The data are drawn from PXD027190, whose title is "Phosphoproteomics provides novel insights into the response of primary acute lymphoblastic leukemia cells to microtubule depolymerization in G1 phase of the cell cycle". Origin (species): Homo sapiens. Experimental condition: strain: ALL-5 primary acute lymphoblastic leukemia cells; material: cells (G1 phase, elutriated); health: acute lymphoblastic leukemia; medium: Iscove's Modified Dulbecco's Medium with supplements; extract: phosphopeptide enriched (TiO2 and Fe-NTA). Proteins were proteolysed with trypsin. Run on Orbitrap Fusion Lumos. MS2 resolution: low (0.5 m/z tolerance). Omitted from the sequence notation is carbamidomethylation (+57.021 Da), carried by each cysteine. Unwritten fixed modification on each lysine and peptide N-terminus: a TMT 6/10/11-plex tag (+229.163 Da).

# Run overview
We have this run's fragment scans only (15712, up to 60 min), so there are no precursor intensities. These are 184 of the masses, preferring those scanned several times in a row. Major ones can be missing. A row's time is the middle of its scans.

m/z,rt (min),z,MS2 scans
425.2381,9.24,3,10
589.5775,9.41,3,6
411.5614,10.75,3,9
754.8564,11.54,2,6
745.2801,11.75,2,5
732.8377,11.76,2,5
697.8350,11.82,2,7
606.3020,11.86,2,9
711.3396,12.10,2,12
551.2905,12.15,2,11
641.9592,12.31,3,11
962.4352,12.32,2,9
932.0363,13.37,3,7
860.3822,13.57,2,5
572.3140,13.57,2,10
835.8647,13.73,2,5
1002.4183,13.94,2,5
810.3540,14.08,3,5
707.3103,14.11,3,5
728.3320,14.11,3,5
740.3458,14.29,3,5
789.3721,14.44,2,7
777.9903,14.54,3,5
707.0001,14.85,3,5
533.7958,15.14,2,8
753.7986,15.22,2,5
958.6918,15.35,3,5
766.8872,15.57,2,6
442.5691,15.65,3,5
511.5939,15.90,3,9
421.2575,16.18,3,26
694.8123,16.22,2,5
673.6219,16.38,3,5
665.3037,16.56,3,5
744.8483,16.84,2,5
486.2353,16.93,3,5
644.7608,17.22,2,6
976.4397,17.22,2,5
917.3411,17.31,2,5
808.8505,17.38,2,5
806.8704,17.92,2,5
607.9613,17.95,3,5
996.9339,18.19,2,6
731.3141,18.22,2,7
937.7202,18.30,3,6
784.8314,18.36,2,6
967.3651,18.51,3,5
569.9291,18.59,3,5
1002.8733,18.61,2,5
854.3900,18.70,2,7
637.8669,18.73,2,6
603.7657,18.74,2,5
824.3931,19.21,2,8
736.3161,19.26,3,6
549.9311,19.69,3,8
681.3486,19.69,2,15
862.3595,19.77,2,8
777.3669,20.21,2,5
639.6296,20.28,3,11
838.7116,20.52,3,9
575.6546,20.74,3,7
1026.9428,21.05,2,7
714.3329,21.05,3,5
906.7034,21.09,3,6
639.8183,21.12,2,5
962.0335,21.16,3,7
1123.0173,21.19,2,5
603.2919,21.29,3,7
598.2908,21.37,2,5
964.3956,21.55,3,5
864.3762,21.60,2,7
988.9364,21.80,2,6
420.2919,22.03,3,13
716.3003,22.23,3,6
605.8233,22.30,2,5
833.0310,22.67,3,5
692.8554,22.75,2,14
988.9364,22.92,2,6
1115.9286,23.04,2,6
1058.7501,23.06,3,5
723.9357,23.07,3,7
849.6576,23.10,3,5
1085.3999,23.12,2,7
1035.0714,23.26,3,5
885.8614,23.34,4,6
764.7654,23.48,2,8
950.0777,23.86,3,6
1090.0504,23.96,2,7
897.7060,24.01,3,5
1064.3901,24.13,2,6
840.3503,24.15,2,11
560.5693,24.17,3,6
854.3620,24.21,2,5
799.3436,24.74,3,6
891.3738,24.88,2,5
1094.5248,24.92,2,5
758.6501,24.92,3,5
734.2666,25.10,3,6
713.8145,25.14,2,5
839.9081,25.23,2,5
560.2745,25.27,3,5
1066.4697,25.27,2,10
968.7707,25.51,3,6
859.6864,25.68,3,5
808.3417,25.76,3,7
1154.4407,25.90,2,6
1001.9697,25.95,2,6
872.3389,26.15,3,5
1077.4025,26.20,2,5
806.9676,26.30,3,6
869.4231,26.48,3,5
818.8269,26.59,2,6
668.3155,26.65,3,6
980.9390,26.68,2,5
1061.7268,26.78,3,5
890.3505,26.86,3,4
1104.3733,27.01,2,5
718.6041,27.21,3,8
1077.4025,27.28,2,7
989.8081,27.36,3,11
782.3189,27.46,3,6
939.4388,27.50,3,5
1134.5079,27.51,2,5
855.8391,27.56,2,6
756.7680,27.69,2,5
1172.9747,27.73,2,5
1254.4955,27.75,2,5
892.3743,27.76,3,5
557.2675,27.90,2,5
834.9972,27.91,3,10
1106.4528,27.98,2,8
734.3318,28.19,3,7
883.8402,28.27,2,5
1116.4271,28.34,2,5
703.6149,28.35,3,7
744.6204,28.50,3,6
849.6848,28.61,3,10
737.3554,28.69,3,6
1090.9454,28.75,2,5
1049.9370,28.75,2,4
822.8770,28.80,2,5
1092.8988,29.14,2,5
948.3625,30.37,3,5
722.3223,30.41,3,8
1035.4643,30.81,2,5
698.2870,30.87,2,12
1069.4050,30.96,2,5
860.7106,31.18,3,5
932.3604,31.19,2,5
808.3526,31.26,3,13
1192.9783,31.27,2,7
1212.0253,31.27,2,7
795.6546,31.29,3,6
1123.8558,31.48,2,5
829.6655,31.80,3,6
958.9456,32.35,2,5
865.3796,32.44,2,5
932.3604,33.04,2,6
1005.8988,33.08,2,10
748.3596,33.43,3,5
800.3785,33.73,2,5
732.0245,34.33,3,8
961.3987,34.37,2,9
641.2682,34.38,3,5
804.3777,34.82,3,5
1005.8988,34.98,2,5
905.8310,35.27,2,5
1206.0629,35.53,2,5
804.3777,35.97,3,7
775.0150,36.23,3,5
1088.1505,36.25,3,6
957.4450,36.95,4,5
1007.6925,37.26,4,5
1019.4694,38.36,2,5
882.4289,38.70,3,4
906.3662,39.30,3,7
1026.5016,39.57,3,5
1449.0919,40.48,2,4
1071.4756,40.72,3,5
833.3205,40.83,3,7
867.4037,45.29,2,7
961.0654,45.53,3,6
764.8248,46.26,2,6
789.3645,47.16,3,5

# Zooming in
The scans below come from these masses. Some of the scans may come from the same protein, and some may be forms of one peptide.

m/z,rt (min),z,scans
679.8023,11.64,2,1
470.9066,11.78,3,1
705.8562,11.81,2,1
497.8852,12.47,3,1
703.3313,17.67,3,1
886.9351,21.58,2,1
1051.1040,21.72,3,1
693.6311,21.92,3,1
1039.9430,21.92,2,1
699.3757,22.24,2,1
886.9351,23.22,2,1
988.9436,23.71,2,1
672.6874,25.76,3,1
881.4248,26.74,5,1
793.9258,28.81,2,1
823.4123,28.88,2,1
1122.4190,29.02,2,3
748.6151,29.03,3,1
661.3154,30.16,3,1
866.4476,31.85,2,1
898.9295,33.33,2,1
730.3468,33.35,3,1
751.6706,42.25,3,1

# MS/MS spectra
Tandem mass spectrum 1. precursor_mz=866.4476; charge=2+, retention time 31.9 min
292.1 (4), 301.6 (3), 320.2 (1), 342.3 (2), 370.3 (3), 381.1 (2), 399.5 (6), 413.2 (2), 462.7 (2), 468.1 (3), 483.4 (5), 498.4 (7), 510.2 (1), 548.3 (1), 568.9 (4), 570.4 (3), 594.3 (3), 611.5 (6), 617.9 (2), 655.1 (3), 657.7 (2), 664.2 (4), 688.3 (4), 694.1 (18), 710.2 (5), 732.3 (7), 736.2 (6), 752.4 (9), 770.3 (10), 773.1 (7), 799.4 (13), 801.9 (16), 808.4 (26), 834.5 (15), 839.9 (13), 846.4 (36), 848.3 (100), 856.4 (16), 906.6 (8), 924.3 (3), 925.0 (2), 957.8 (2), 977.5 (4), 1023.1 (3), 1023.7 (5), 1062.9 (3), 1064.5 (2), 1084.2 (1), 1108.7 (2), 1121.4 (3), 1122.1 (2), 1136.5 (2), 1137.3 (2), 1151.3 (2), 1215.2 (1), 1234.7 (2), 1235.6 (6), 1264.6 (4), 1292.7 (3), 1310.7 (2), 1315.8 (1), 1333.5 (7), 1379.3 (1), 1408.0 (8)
Assigned peaks: y3 342.3 | y5 498.4 | y6 611.5 | y9 906.6 | b2 468.1 | b10 1234.7 | b2-H3PO4 370.3 | b3-H3PO4 483.4 | b4-H3PO4 570.4 | b5-H3PO4 657.7 | b6-H2O 808.4 | b9-H3PO4 1023.7 | b11-H2O 1315.8 | b13-H3PO4 1408.0 | b14-H3PO4++ 773.1
Possible identities:
* AS[Phospho]LSSAPVVLVGDHA (very strong)

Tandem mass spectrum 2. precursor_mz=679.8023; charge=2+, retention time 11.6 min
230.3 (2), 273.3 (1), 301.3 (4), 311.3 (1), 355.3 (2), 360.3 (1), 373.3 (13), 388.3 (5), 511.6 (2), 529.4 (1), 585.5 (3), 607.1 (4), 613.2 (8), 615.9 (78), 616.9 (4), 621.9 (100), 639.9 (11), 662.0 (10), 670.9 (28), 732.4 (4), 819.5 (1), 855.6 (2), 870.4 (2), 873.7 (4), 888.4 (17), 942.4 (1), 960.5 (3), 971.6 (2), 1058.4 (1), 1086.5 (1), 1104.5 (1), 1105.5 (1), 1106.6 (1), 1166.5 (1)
Assigned peaks: y3 373.3 | b1 301.3 | b2 388.3 | b5 732.4 | b6 819.5 | y5-H3PO4 529.4 | y8-H3PO4 873.7 | y9-H3PO4 960.5 | b7-H3PO4 888.4 | b9-H3PO4 1086.5 | a1 273.3 | precursor-H2O++ 670.9
Possible identities:
* ASPSCSS[Phospho]PTR (very strong)

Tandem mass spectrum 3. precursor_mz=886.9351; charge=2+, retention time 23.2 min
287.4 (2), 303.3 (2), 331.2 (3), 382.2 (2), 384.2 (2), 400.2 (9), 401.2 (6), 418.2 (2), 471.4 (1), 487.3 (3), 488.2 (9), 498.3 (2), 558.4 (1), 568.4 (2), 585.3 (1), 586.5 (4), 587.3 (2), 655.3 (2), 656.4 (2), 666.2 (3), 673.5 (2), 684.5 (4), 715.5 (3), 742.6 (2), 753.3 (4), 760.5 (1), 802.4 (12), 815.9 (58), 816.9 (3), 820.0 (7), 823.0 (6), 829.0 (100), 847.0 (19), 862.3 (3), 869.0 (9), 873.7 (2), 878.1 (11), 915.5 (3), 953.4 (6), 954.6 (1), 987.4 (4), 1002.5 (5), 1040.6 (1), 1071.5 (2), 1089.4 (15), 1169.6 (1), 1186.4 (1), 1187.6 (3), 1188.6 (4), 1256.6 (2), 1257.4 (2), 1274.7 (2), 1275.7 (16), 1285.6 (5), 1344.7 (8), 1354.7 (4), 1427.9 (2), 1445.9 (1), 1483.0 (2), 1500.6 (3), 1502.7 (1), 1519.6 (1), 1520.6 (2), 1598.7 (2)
Assigned peaks: y3 401.2 | y4 488.2 | y6 715.5 | y7 802.4 | y8 915.5 | y9 1002.5 | y10 1089.4 | y11 1188.6 | y12 1275.7 | b1 331.2 | b4 684.5 | b10 1285.6 | y13-H3PO4 1344.7 | b2-H3PO4 400.2 | b3-H3PO4 487.3 | b4-H2O 666.2 | b5-H2O 753.3 | b6-H3PO4 760.5 | b7-H2O 953.4 | b10-H3PO4 1187.6 | b11-H3PO4 1274.7 | b11-H2O 1354.7 | b13-H3PO4 1500.6 | precursor-H2O++ 878.1
Possible identities:
* TS[Phospho]SVSSISQVSPER (strong)
* TSS[Phospho]VSSISQVSPER (very weak)

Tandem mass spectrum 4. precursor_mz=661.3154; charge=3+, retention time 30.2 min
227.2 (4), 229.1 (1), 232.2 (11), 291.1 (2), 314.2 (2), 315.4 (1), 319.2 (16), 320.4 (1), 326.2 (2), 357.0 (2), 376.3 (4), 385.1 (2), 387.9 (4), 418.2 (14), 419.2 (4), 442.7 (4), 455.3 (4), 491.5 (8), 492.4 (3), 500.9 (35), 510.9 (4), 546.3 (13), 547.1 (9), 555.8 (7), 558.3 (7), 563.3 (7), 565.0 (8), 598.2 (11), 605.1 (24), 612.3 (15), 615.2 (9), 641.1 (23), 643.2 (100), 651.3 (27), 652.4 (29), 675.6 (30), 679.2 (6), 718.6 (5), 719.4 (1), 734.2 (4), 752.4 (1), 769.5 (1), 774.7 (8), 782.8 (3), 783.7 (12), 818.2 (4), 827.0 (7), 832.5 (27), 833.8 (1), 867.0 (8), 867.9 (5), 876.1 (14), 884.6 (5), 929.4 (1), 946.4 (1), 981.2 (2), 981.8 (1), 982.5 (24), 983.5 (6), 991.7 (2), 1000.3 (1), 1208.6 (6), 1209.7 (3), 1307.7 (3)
Assigned peaks: y2 232.2 | y3 319.2 | y4 418.2 | y5 546.3 | y6 675.6 | y7++ 387.9 | y9++ 500.9 | y10++ 558.3 | b4 752.4 | b6 982.5 | b8 1208.6 | b8++ 605.1 | b9 1307.7 | b11++ 782.8 | b12++ 832.5 | b13++ 876.1 | b5-H3PO4 769.5 | b6-H3PO4 884.6 | b7-H3PO4++ 491.5 | b8-H3PO4++ 555.8 | b12-H3PO4++ 783.7 | b13-H3PO4++ 827.0 | b13-H2O++ 867.0 | y4 M+1 419.2
Possible identities:
* ELS[Phospho]LDDPEVEQVSGR (very strong)

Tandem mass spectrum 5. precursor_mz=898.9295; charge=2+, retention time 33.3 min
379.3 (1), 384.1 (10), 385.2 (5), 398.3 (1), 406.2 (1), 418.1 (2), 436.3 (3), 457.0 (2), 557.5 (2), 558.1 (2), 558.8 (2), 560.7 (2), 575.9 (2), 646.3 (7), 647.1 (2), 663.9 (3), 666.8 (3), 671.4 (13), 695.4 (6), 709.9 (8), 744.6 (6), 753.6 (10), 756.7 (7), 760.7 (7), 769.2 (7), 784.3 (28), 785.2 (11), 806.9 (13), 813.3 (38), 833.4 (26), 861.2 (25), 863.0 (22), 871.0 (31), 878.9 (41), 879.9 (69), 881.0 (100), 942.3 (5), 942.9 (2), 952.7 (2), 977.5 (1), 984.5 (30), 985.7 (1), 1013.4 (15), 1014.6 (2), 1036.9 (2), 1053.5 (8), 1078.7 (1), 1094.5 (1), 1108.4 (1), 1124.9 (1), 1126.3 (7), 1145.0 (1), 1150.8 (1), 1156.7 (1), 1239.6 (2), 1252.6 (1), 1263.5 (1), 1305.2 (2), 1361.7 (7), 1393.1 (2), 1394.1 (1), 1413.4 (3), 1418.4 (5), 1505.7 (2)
Assigned peaks: y5 436.3 | y7 646.3 | y8 813.3 | y9 942.3 | y10 1013.4 | y11 1126.3 | b4 558.1 | b5 671.4 | b6 784.3 | b8 984.5 | b11 1361.7 | b13 1505.7 | y5-H2O 418.1 | b9-H3PO4 1053.5 | y7 M+1 647.1 | b6 M+1 785.2 | y10 M+1 1014.6
Possible identities:
* AEGALLAES[Phospho]PLGSSDA (very strong)

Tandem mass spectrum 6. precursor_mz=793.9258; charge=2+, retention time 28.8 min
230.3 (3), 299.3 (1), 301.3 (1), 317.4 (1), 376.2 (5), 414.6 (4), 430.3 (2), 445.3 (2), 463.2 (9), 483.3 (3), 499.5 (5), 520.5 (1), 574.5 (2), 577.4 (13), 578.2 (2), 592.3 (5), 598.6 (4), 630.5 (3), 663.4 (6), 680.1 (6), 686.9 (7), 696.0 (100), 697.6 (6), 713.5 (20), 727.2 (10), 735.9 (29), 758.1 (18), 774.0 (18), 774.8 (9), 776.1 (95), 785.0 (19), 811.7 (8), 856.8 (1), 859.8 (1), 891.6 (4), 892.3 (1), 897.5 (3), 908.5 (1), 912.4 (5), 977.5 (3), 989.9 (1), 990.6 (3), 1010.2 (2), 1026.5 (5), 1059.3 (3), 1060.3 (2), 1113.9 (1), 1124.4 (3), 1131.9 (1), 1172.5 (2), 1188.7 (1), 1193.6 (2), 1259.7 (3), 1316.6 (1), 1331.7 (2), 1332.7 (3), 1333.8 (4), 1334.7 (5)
Assigned peaks: y1 376.2 | y2 463.2 | y3 592.3 | y4 663.4 | y5 776.1 | y6 891.6 | y7 990.6 | b2 430.3 | b4 696.0 | b8 1124.4 | y9-H3PO4 1172.5 | b3-H3PO4 499.5 | b5-H3PO4 713.5 | b7-H3PO4 897.5 | b7-H2O 977.5 | b8-H3PO4 1026.5 | precursor-H2O++ 785.0
Possible identities:
* SIS[Phospho]VDLAESK (very strong)

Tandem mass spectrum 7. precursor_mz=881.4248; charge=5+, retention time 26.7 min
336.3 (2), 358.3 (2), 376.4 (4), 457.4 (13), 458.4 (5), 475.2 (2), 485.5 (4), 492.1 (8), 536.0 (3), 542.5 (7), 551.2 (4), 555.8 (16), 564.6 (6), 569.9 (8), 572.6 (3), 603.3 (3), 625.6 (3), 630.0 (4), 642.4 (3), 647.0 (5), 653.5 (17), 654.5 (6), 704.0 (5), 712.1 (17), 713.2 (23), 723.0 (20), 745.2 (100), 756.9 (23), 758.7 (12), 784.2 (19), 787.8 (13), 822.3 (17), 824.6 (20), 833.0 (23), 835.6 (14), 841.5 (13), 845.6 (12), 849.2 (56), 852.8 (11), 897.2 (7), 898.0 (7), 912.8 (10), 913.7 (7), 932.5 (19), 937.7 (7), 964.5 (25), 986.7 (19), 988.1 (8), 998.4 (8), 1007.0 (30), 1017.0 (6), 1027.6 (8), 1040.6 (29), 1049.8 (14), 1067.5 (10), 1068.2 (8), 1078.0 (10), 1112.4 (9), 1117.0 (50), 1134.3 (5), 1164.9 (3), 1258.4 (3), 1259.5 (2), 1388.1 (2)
Assigned peaks: y1 376.4 | y3 642.4 | y7++ 542.5 | y10++ 713.2 | y14++ 937.7 | y21+++ 835.6 | b2 457.4 | b4 653.5 | b6 912.8 | y6-H2O 964.5 | b2 M+1 458.4 | b4 M+1 654.5 | b6 M+1 913.7
Possible identities:
* QVPVMQGTGMQGASIQGGSQPGGFS[Phospho]PGQNQVTPQDHEK (weak)
* QVPVMQGTGMQGASIQGGSQPGGFSPGQNQVT[Phospho]PQDHEK (very weak)
* QVPVMQGTGMQGAS[Phospho]IQGGSQPGGFSPGQNQVTPQDHEK (very weak)
* QVPVMQGTGMQGASIQGGS[Phospho]QPGGFSPGQNQVTPQDHEK (very weak)

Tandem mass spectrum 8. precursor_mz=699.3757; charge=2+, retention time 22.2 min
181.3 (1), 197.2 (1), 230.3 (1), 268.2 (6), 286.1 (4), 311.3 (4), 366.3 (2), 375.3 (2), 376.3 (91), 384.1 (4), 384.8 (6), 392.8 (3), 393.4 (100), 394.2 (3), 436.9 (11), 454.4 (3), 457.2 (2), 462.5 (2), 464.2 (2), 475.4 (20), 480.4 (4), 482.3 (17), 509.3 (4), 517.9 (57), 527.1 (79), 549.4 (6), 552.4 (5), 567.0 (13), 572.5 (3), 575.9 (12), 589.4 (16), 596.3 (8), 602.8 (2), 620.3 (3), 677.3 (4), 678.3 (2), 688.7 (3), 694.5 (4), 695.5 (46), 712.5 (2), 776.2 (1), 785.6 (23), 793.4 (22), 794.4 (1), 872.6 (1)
Assigned peaks: -
Possible identities: no confident match

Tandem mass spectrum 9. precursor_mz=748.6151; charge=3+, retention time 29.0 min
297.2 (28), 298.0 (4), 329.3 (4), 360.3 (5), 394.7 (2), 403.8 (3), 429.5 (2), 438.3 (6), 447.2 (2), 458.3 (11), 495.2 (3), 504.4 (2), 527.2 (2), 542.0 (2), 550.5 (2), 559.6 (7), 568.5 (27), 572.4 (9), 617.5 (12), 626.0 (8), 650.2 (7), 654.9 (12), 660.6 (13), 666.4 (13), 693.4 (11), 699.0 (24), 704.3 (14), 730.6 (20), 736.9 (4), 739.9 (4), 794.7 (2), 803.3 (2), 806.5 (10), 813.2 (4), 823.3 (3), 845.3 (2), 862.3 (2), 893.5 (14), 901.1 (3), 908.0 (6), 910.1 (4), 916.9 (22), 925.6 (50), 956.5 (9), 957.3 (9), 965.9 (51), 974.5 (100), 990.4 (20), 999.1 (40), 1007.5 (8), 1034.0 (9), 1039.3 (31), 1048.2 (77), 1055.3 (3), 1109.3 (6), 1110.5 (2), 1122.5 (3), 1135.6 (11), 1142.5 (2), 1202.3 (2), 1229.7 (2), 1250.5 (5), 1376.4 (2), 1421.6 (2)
Assigned peaks: y2 297.2 | y6 823.3 | y9 1109.3 | b1 329.3 | b2 458.3 | b3 572.4 | b4++ 360.3 | b5 806.5 | b6 893.5 | b7 1007.5 | b8 1135.6 | b8++ 568.5 | b9 1250.5 | b9++ 626.0 | b11 1421.6 | b14++ 910.1 | b15++ 974.5 | b16++ 1048.2 | b14-H2O++ 901.1 | b15-H3PO4++ 925.6 | b16-H3PO4++ 999.1 | b16-H2O++ 1039.3 | y9 M+1 1110.5
Possible identities:
* VENM[Oxidation]SSNQDGNDS[Phospho]DEFM (strong)

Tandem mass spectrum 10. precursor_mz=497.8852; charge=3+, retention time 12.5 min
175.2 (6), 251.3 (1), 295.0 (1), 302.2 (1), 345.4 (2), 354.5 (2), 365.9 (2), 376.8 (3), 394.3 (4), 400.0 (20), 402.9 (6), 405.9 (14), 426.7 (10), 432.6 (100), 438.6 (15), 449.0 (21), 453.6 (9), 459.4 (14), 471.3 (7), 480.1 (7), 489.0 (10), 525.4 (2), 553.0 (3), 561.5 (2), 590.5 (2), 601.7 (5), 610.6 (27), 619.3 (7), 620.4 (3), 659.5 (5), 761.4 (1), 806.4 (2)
Assigned peaks: y1 175.2 | y5 590.5 | b8++ 601.7 | y7-H3PO4 806.4 | y9-H3PO4++ 525.4 | b5-H3PO4++ 402.9 | b8-H3PO4++ 553.0 | b9-H3PO4++ 610.6
Possible identities:
* DRSFS[Phospho]ENGDR (moderate)
* DRS[Phospho]FSENGDR (very weak)

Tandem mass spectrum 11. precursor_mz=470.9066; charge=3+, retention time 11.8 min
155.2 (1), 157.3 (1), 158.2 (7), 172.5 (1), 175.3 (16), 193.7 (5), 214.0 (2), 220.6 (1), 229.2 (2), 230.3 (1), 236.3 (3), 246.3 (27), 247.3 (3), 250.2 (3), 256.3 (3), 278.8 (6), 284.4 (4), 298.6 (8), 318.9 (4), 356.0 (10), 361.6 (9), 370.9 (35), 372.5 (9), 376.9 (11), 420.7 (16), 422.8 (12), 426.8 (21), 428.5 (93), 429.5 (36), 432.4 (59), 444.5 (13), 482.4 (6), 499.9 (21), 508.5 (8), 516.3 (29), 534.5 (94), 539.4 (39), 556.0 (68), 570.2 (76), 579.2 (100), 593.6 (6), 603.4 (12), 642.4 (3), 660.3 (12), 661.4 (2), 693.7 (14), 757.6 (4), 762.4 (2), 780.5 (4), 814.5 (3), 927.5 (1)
Assigned peaks: y1 175.3 | y2 246.3 | y9++ 428.5 | b1++ 193.7 | b2++ 250.2 | b3++ 278.8 | b5++ 356.0 | b9++ 499.9 | y2-NH3 229.2 | y4-H3PO4 372.5 | y6-H3PO4 516.3 | y6-H2O++ 298.6 | y7-H3PO4 603.4 | y8-H3PO4 660.3 | y8-H2O++ 370.9 | y9-H3PO4 757.6 | y10-H3PO4 814.5 | y11-H3PO4 927.5 | b2-NH3 482.4 | b3-NH3 539.4 | b6-NH3 780.5 | b10-H3PO4++ 534.5 | b11-H3PO4++ 570.2 | y8-H3PO4 M+1 661.4
Possible identities:
* RLGPGSSGGS[Phospho]AR (strong)

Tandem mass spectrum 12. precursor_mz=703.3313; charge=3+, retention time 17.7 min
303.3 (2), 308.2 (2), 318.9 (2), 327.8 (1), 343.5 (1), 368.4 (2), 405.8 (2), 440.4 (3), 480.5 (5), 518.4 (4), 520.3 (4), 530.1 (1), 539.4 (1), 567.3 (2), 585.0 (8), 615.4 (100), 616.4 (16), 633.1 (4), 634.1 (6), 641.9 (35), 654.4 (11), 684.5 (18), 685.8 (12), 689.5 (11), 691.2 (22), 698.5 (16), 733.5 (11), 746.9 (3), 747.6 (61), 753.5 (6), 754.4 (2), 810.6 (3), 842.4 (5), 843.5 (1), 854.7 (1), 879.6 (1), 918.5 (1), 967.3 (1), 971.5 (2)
Assigned peaks: y4 518.4 | y5 615.4 | y7 842.4 | y8 971.5 | b2 480.5 | b4 654.4 | b5 753.5 | b6 810.6 | b6++ 405.8 | b9++ 634.1 | b10++ 691.2 | b11++ 747.6 | b7-H3PO4++ 440.4 | b8-H3PO4++ 520.3 | b9-H3PO4++ 585.0 | b10-H3PO4++ 641.9 | b11-H3PO4++ 698.5 | b12-H3PO4++ 746.9 | y5 M+1 616.4 | b5 M+1 754.4 | y7 M+1 843.5
Possible identities:
* IHSSVGS[Phospho]CENIPSQQR (very strong)

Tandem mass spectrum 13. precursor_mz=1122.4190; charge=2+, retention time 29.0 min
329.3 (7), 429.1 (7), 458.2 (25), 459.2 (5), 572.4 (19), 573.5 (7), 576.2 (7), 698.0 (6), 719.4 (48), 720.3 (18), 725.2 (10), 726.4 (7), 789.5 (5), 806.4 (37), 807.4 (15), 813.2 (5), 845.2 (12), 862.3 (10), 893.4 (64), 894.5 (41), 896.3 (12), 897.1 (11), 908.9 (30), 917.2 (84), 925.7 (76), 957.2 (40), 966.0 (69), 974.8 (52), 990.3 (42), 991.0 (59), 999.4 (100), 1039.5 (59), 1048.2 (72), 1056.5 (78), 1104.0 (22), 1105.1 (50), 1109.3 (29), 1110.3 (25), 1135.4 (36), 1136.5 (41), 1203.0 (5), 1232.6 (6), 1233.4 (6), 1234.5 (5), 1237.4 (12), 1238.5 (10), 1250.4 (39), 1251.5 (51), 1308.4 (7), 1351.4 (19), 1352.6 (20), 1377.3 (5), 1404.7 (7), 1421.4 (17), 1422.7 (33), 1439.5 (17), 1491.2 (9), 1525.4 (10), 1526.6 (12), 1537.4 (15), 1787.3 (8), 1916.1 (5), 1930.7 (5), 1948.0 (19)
Same neutral mass as scan 9, at another charge and at about the same time. Shared peaks include that scan's b1, b2, b3, b5, b6, b8, b9 and y9.
Assigned peaks: y9 1109.3 | y10 1237.4 | y11 1351.4 | y13 1525.4 | b1 329.3 | b2 458.2 | b3 572.4 | b4 719.4 | b5 806.4 | b6 893.4 | b8 1135.4 | b9 1250.4 | y6-H3PO4 725.2 | y8-H3PO4 896.3 | b5-NH3 789.5 | b9-H2O 1232.6 | b11-NH3 1404.7 | b15-NH3 1930.7 | b11 or y12-NH3 1421.4 | b2 M+1 459.2 | b3 M+1 573.5 | b4 M+1 720.3 | b5 M+1 807.4 | b6 M+1 894.5 | y9 M+1 1110.3 | y10 M+1 1238.5
Possible identities:
* VENM[Oxidation]SSNQDGNDS[Phospho]DEFM (very strong)

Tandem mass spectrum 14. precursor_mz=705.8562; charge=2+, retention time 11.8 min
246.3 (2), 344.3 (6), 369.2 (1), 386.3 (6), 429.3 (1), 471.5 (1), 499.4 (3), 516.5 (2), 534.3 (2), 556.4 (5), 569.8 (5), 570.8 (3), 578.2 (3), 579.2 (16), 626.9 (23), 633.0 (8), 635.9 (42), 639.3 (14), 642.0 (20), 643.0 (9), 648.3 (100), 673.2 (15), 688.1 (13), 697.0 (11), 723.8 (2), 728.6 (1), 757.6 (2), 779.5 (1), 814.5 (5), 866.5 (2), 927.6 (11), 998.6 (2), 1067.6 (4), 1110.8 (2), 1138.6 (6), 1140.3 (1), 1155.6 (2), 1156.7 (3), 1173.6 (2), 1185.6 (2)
Assigned peaks: y2 246.3 | b1 386.3 | b2 499.4 | b3 556.4 | b9 998.6 | y5-H3PO4 429.3 | y6-H3PO4 516.5 | y9-H3PO4 757.6 | y10-H3PO4 814.5 | y11-H3PO4 927.6 | b6-H2O 779.5 | b7-H2O 866.5 | b10-H3PO4 1067.6 | b11-H3PO4 1138.6 | b11-H3PO4++ 569.8 | precursor-H2O++ 697.0
Possible identities:
* RLGPGSSGGS[Phospho]AR (strong)
* RLGPGS[Phospho]SGGSAR (very weak)

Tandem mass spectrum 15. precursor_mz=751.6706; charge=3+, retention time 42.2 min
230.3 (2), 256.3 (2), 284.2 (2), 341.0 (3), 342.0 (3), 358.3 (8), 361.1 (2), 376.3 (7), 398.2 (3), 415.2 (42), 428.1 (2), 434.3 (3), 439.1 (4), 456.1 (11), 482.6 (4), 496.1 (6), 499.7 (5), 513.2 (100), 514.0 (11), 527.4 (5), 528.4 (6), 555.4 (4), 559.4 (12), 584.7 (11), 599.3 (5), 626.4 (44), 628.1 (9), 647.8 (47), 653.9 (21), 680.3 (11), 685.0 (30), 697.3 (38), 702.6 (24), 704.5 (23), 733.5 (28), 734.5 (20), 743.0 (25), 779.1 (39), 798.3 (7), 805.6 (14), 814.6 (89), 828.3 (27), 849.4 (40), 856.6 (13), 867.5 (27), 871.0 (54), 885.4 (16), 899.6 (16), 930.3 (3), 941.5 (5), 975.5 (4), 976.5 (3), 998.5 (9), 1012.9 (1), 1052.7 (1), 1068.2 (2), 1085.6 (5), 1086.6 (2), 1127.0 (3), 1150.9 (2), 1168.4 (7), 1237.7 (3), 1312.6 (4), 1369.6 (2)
Assigned peaks: y3 456.1 | y4 513.2 | y5 626.4 | y6 697.3 | y7 828.3 | y8 941.5 | y9 998.5 | y9++ 499.7 | y10 1085.6 | y12++ 685.0 | b5 798.3 | b8 1168.4 | b10 1312.6 | b12++ 779.1 | b13++ 814.6 | b14++ 871.0 | b15++ 899.6 | y3-H3PO4 358.3 | y3-NH3 439.1 | y4-H3PO4 415.2 | y4-NH3 496.1 | y5-H3PO4 528.4 | y6-H3PO4 599.3 | y6-NH3 680.3 | b6-H2O 867.5 | b10-H2O++ 647.8 | b11-H2O++ 704.5 | b13-H2O++ 805.6 | b9++ or y11-NH3++ 628.1 | b6 or y16++ 885.4 | y4 M+1 514.0 | y10 M+1 1086.6
Possible identities:
* SS[Phospho]LNSSPWSGLMALGNS[Phospho]R (weak)
* S[Phospho]SLNSSPWSGLMALGNS[Phospho]R (very weak)
* SSLNS[Phospho]SPWSGLMALGNS[Phospho]R (very weak)
* SSLNSS[Phospho]PWSGLMALGNS[Phospho]R (very weak)

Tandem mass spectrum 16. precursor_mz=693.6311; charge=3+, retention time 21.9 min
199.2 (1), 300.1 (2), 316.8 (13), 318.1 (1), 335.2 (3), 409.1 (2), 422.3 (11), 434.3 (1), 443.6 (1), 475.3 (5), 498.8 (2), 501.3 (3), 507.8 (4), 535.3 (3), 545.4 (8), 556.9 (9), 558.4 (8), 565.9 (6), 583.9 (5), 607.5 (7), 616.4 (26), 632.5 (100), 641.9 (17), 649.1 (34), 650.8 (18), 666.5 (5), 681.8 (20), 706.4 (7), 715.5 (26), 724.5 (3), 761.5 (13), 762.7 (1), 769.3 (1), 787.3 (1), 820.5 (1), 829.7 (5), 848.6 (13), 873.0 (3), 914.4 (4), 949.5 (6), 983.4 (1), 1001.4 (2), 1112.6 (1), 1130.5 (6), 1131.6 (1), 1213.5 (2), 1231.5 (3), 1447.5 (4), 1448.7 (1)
Assigned peaks: y2 335.2 | y3 422.3 | y4 535.3 | y5 632.5 | y5++ 316.8 | y6 761.5 | y7 848.6 | y8 949.5 | y8++ 475.3 | b3 545.4 | b6 914.4 | b7 1001.4 | b7++ 501.3 | b8 1130.5 | b8++ 565.9 | b9 1231.5 | b9++ 616.4 | b11 1447.5 | b13++ 829.7 | b14++ 873.0 | b8-H2O++ 556.9 | b9-H2O++ 607.5 | b10-H2O++ 650.8 | b11-H2O++ 715.5 | y6 M+1 762.7 | b8 M+1 1131.6
Possible identities:
* DSIS[Phospho]SDSETSEPLSCR (moderate)
* DSISS[Phospho]DSETSEPLSCR (very weak)
* DS[Phospho]ISSDSETSEPLSCR (very weak)

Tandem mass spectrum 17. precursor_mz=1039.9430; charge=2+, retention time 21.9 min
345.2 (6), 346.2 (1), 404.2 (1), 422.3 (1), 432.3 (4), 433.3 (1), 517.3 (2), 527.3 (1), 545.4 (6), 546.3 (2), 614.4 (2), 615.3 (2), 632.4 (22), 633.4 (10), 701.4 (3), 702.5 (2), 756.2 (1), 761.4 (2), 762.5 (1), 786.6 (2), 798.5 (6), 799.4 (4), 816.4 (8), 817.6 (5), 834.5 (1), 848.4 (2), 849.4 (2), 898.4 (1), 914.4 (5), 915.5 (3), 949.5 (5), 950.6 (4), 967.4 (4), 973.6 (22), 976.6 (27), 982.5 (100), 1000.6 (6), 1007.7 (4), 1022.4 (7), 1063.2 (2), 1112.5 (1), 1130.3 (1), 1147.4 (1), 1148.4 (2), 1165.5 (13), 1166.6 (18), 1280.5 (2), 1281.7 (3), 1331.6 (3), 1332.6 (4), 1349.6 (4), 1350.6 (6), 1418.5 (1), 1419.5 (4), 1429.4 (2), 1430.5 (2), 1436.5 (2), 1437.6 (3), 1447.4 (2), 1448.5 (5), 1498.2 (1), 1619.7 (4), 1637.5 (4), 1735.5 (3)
Assigned peaks: y3 422.3 | y5 632.4 | y6 761.4 | y7 848.4 | y8 949.5 | y10 1165.5 | b1 345.2 | b2 432.3 | b3 545.4 | b5 799.4 | b6 914.4 | y5-NH3 615.3 | y12-NH3 1350.6 | b4-H3PO4 614.4 | b5-H3PO4 701.4 | b6-H3PO4 816.4 | b8-H2O 1112.5 | a7 973.6 | b2 M+1 433.3 | b3 M+1 546.3 | y5 M+1 633.4 | b6 M+1 915.5
Possible identities:
* DSIS[Phospho]SDSETSEPLSCR (strong)
* DS[Phospho]ISSDSETSEPLSCR (very weak)

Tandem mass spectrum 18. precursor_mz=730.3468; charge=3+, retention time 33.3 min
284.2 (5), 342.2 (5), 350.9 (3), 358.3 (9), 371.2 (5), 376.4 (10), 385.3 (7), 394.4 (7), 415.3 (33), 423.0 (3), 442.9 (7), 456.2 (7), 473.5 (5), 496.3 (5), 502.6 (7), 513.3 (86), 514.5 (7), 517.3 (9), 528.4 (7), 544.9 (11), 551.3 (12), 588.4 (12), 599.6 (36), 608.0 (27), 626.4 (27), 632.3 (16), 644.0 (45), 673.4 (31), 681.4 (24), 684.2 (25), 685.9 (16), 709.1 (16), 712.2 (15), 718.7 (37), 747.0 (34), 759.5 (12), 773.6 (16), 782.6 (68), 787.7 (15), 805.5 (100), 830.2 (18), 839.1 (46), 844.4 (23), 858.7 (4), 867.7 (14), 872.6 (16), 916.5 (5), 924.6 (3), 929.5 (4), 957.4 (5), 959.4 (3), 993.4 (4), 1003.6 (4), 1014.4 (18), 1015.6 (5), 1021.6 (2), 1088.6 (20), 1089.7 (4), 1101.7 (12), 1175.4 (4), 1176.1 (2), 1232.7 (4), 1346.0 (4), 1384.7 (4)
Assigned peaks: y2 342.2 | y3 456.2 | y4 513.3 | y5 626.4 | y7 844.4 | y7++ 423.0 | y8 957.4 | y9 1014.4 | y10 1101.7 | y10++ 551.3 | y12 1384.7 | b3 517.3 | b5 718.7 | b6 805.5 | b8 1088.6 | b8++ 544.9 | b9++ 588.4 | b10 1232.7 | b11++ 673.4 | b12++ 747.0 | b13++ 782.6 | b14++ 839.1 | b15++ 867.7 | b16++ 924.6 | y3-H3PO4 358.3 | y4-H3PO4 415.3 | y4-NH3 496.3 | y5-H3PO4 528.4 | y6-H3PO4 599.6 | y9-H3PO4 916.5 | y10-H3PO4 1003.6 | y10-H3PO4++ 502.6 | y12-H2O++ 684.2 | b10-H2O++ 608.0 | b13-H2O++ 773.6 | b14-H2O++ 830.2 | b15-H2O++ 858.7 | a2 376.4 | y12-H3PO4++ or y11++ 644.0 | y9 M+1 1015.6 | b8 M+1 1089.7
Possible identities:
* SSLNSSPWSGLM[Oxidation]ALGNS[Phospho]R (very strong)

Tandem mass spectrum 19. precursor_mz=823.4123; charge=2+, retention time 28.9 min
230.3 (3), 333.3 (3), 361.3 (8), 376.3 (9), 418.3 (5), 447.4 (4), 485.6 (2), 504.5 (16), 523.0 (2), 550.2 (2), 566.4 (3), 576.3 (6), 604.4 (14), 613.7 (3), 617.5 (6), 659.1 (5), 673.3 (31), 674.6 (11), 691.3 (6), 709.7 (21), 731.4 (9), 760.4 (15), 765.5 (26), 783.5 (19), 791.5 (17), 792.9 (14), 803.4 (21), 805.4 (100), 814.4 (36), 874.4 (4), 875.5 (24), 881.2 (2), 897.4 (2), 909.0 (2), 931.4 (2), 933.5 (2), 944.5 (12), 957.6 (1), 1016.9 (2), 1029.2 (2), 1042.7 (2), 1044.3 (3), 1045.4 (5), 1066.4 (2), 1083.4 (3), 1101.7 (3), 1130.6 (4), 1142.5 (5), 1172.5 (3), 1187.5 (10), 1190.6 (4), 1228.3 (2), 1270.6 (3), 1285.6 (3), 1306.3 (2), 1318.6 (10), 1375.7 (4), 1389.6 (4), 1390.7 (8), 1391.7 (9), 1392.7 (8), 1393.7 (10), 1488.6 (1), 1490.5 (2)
Assigned peaks: y1 376.3 | y2 447.4 | y3 504.5 | y4 617.5 | y5 674.6 | y6 731.4 | y8 875.5 | y11 1285.6 | b1 361.3 | b2 418.3 | b3 604.4 | b9 1142.5 | b11 1270.6 | y10-H3PO4 1130.6 | y11-H3PO4 1187.5 | b4-H3PO4 673.3 | b6-H2O 897.4 | b7-H3PO4 874.4 | b8-H3PO4 931.4 | b10-H3PO4 1101.7 | b11-H3PO4 1172.5 | a1 333.3 | a3 576.3 | y9-H3PO4 or a7 944.5 | precursor-H2O++ 814.4
Possible identities:
* MGWS[Phospho]GSGGLGAK (weak)
* MGWSGS[Phospho]GGLGAK (very weak)

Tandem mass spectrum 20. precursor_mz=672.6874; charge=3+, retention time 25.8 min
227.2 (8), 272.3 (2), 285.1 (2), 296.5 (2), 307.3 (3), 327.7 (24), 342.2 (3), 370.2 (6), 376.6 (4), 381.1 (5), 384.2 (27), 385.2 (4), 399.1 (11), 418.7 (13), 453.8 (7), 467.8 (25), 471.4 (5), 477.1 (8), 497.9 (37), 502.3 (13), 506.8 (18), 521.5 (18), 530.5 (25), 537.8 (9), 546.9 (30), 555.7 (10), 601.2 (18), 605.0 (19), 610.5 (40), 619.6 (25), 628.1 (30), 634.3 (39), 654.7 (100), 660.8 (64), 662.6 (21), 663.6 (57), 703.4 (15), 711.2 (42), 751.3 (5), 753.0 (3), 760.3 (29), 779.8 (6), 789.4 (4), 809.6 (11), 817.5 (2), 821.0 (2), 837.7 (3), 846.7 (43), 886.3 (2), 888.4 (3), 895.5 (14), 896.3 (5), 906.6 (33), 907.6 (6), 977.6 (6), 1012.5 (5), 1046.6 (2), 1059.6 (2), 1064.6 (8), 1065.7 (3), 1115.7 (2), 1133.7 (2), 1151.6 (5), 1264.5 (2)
Assigned peaks: y2 227.2 | y3 342.2 | y4 399.1 | y5 497.9 | y9 906.6 | y9++ 453.8 | y10 977.6 | y11 1064.6 | y12 1151.6 | y13 1264.5 | b4++ 376.6 | b6++ 477.1 | b11++ 703.4 | b15++ 895.5 | y4-H2O 381.1 | y11-H2O 1046.6 | y16-H2O++ 821.0 | b4-H3PO4++ 327.7 | b5-H3PO4++ 384.2 | b7-H3PO4++ 471.4 | b8-H3PO4 1012.5 | b8-H3PO4++ 506.8 | b8-H2O++ 546.9 | b11-H3PO4++ 654.7 | b12-H3PO4++ 711.2 | b14-H3PO4++ 789.4 | b15-H3PO4++ 846.7 | b16-H3PO4+++ 610.5 | b8++ or b9-H3PO4++ 555.7 | b12++ or b13-H3PO4++ 760.3 | b13++ or y8 809.6 | y9 M+1 907.6 | y11 M+1 1065.7
Possible identities:
* QRAS[Phospho]LSSAPVVLVGDHA (very strong)

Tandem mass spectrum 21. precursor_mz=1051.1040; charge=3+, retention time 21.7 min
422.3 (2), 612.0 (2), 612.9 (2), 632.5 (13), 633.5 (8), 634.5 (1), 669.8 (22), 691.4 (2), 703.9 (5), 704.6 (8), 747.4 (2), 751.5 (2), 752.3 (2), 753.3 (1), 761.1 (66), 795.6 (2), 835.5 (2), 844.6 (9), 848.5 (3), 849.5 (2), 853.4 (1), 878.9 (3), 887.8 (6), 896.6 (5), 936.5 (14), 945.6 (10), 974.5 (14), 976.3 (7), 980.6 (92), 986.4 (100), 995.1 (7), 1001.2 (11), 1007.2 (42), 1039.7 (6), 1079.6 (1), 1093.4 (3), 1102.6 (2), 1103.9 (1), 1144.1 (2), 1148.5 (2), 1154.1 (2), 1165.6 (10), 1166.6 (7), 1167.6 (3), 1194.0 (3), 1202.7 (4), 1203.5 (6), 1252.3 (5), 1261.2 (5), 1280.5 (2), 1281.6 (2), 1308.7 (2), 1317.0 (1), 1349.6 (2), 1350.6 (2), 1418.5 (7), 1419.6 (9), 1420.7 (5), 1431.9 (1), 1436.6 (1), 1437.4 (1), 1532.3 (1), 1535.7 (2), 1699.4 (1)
Assigned peaks: y3 422.3 | y5 632.5 | y7 848.5 | y10 1165.6 | y21++ 1202.7 | y26++ 1418.5 | b11++ 612.0 | b12++ 669.8 | b16++ 936.5 | y12-H3PO4 1349.6 | b13-H3PO4++ 703.9 | y7 M+1 849.5 | y10 M+1 1166.6
Possible identities:
* SSSSLGSGSSRDS[Phospho]ISS[Phospho]DSETSEPLSCR (very weak)
* SSSSLGSGSSRDS[Phospho]IS[Phospho]SDSETSEPLSCR (very weak)
* SSSSLGSGS[Phospho]SRDSISS[Phospho]DSETSEPLSCR (very weak)
* SSSSLGSGSS[Phospho]RDSISS[Phospho]DSETSEPLSCR (very weak)

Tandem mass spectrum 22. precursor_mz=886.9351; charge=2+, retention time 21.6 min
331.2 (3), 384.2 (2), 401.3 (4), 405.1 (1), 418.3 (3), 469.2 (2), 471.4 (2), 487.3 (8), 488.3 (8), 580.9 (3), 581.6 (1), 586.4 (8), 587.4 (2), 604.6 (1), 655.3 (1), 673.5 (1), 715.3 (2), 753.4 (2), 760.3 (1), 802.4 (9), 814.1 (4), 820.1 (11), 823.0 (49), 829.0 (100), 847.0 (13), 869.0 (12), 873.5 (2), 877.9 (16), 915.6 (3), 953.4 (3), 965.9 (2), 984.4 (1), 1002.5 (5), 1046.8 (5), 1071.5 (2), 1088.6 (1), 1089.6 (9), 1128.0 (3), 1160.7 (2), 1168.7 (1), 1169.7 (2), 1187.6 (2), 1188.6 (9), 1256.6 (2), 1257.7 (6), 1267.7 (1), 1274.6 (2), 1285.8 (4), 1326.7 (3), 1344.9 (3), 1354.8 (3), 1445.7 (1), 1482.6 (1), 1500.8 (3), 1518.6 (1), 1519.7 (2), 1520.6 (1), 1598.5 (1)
Same precursor as scan 3, but 2 min earlier. A modification may sit on another residue here, which would move the fragments between the two sites. The peaks in common include scan 3's b10, y3, y4, y7, y8, y9, y10 and y11.
Assigned peaks: y3 401.3 | y4 488.3 | y7 802.4 | y8 915.6 | y9 1002.5 | y10 1089.6 | y11 1188.6 | b1 331.2 | b2 418.3 | b10 1285.8 | b3-H3PO4 487.3 | b4-H3PO4 586.4 | b5-H3PO4 673.5 | b5-H2O 753.4 | b7-H3PO4 873.5 | b7-H2O 953.4 | b9-H3PO4 1088.6 | b10-H3PO4 1187.6 | b10-H2O 1267.7 | b13-H3PO4 1500.8 | precursor-H2O++ 877.9
Possible identities:
* TSS[Phospho]VSSISQVSPER (strong)
* TSSVS[Phospho]SISQVSPER (very weak)

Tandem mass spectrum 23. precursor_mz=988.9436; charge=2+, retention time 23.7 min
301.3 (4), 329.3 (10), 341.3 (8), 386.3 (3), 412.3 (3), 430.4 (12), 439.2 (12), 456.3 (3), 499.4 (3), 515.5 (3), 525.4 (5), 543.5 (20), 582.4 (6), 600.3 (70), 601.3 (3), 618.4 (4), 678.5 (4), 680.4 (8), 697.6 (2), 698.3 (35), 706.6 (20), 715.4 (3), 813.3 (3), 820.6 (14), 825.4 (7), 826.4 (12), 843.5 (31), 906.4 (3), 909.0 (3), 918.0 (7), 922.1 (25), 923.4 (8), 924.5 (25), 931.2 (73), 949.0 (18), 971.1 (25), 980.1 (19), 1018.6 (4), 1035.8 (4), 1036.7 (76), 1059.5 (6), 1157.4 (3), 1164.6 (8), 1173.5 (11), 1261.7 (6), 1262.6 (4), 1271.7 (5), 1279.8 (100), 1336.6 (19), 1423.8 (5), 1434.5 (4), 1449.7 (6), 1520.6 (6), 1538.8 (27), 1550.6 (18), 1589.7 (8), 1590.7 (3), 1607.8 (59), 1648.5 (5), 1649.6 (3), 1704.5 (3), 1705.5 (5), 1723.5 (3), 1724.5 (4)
Assigned peaks: y3 439.2 | y6 698.3 | y7 813.3 | y10 1157.4 | y12 1434.5 | b1 329.3 | b2 430.4 | b3 543.5 | b4 706.6 | b5 820.6 | b7 1036.7 | b8 1164.6 | b9 1279.8 | b11 1423.8 | b12 1538.8 | y3-H3PO4 341.3 | y4-H3PO4 456.3 | y6-H3PO4 600.3 | y6-H2O 680.4 | y7-H3PO4 715.4 | y8-H3PO4 843.5 | y8-H2O 923.4 | y10-H3PO4 1059.5 | y11-H3PO4 1173.5 | y12-H3PO4 1336.6 | y13-H3PO4 1449.7 | y14-H3PO4 1550.6 | b2-H2O 412.3 | b3-H2O 525.4 | b7-H2O 1018.6 | b9-H2O 1261.7 | b13-H3PO4 1607.8 | a1 301.3 | a3 515.5 | a4 678.5 | precursor-H2O++ 980.1 | y6-H3PO4 M+1 601.3
Possible identities:
* VTLYNTDQDGSDS[Phospho]PR (very strong)

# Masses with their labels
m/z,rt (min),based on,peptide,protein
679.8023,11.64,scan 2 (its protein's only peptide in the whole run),ASPSCSS[Phospho]PTR,NOPCHAP1 (rests on one peptide)
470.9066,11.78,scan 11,RLGPGSSGGS[Phospho]AR,TMEM11
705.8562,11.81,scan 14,RLGPGSSGGS[Phospho]AR (site uncertain),TMEM11
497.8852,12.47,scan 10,DRSFS[Phospho]ENGDR (uncertain),"ZFP36L2, if the peptide is right"
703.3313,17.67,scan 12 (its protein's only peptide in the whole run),IHSSVGS[Phospho]CENIPSQQR,KSR2 (rests on one peptide)
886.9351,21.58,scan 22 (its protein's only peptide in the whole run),TSS[Phospho]VSSISQVSPER (site uncertain),PI4KA (rests on one peptide)
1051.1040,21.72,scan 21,SSSSLGSGSSRDS[Phospho]ISS[Phospho]DSETSEPLSCR (only a guess),"KDM4A, if the peptide is right"
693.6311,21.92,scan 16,DSIS[Phospho]SDSETSEPLSCR (site uncertain),KDM4A
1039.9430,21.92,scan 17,DSIS[Phospho]SDSETSEPLSCR (site uncertain),KDM4A
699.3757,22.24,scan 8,unknown,-
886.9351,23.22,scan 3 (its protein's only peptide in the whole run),TS[Phospho]SVSSISQVSPER (site uncertain),PI4KA (rests on one peptide)
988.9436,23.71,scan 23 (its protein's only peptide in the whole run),VTLYNTDQDGSDS[Phospho]PR,FOXJ3 (rests on one peptide)
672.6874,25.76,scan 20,QRAS[Phospho]LSSAPVVLVGDHA,MKNK2
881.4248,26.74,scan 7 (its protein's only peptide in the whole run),QVPVMQGTGMQGASIQGGSQPGGFS[Phospho]PGQNQVTPQDHEK (site uncertain),CSTF2 (rests on one peptide)
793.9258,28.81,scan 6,SIS[Phospho]VDLAESK,DSN1
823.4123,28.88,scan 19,MGWS[Phospho]GSGGLGAK (site uncertain),CHERP
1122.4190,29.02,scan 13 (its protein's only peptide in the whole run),VENM[Oxidation]SSNQDGNDS[Phospho]DEFM,CCDC25 (rests on one peptide)
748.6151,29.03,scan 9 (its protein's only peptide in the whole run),VENM[Oxidation]SSNQDGNDS[Phospho]DEFM,CCDC25 (rests on one peptide)
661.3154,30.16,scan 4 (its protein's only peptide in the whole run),ELS[Phospho]LDDPEVEQVSGR,AARSD1 (rests on one peptide)
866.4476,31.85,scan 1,AS[Phospho]LSSAPVVLVGDHA,MKNK2
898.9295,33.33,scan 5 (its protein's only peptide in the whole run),AEGALLAES[Phospho]PLGSSDA,CLEC14A (rests on one peptide)
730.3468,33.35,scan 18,SSLNSSPWSGLM[Oxidation]ALGNS[Phospho]R,STT3B
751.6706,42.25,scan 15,SS[Phospho]LNSSPWSGLMALGNS[Phospho]R (site uncertain),STT3B

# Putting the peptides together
- Scans 1 and 20: 2 peptides of MAP kinase-interacting serine/threonine-protein kinase 2 (MKNK2, Q9HBH9). These scans cover residues 449-465 of its 465 residues.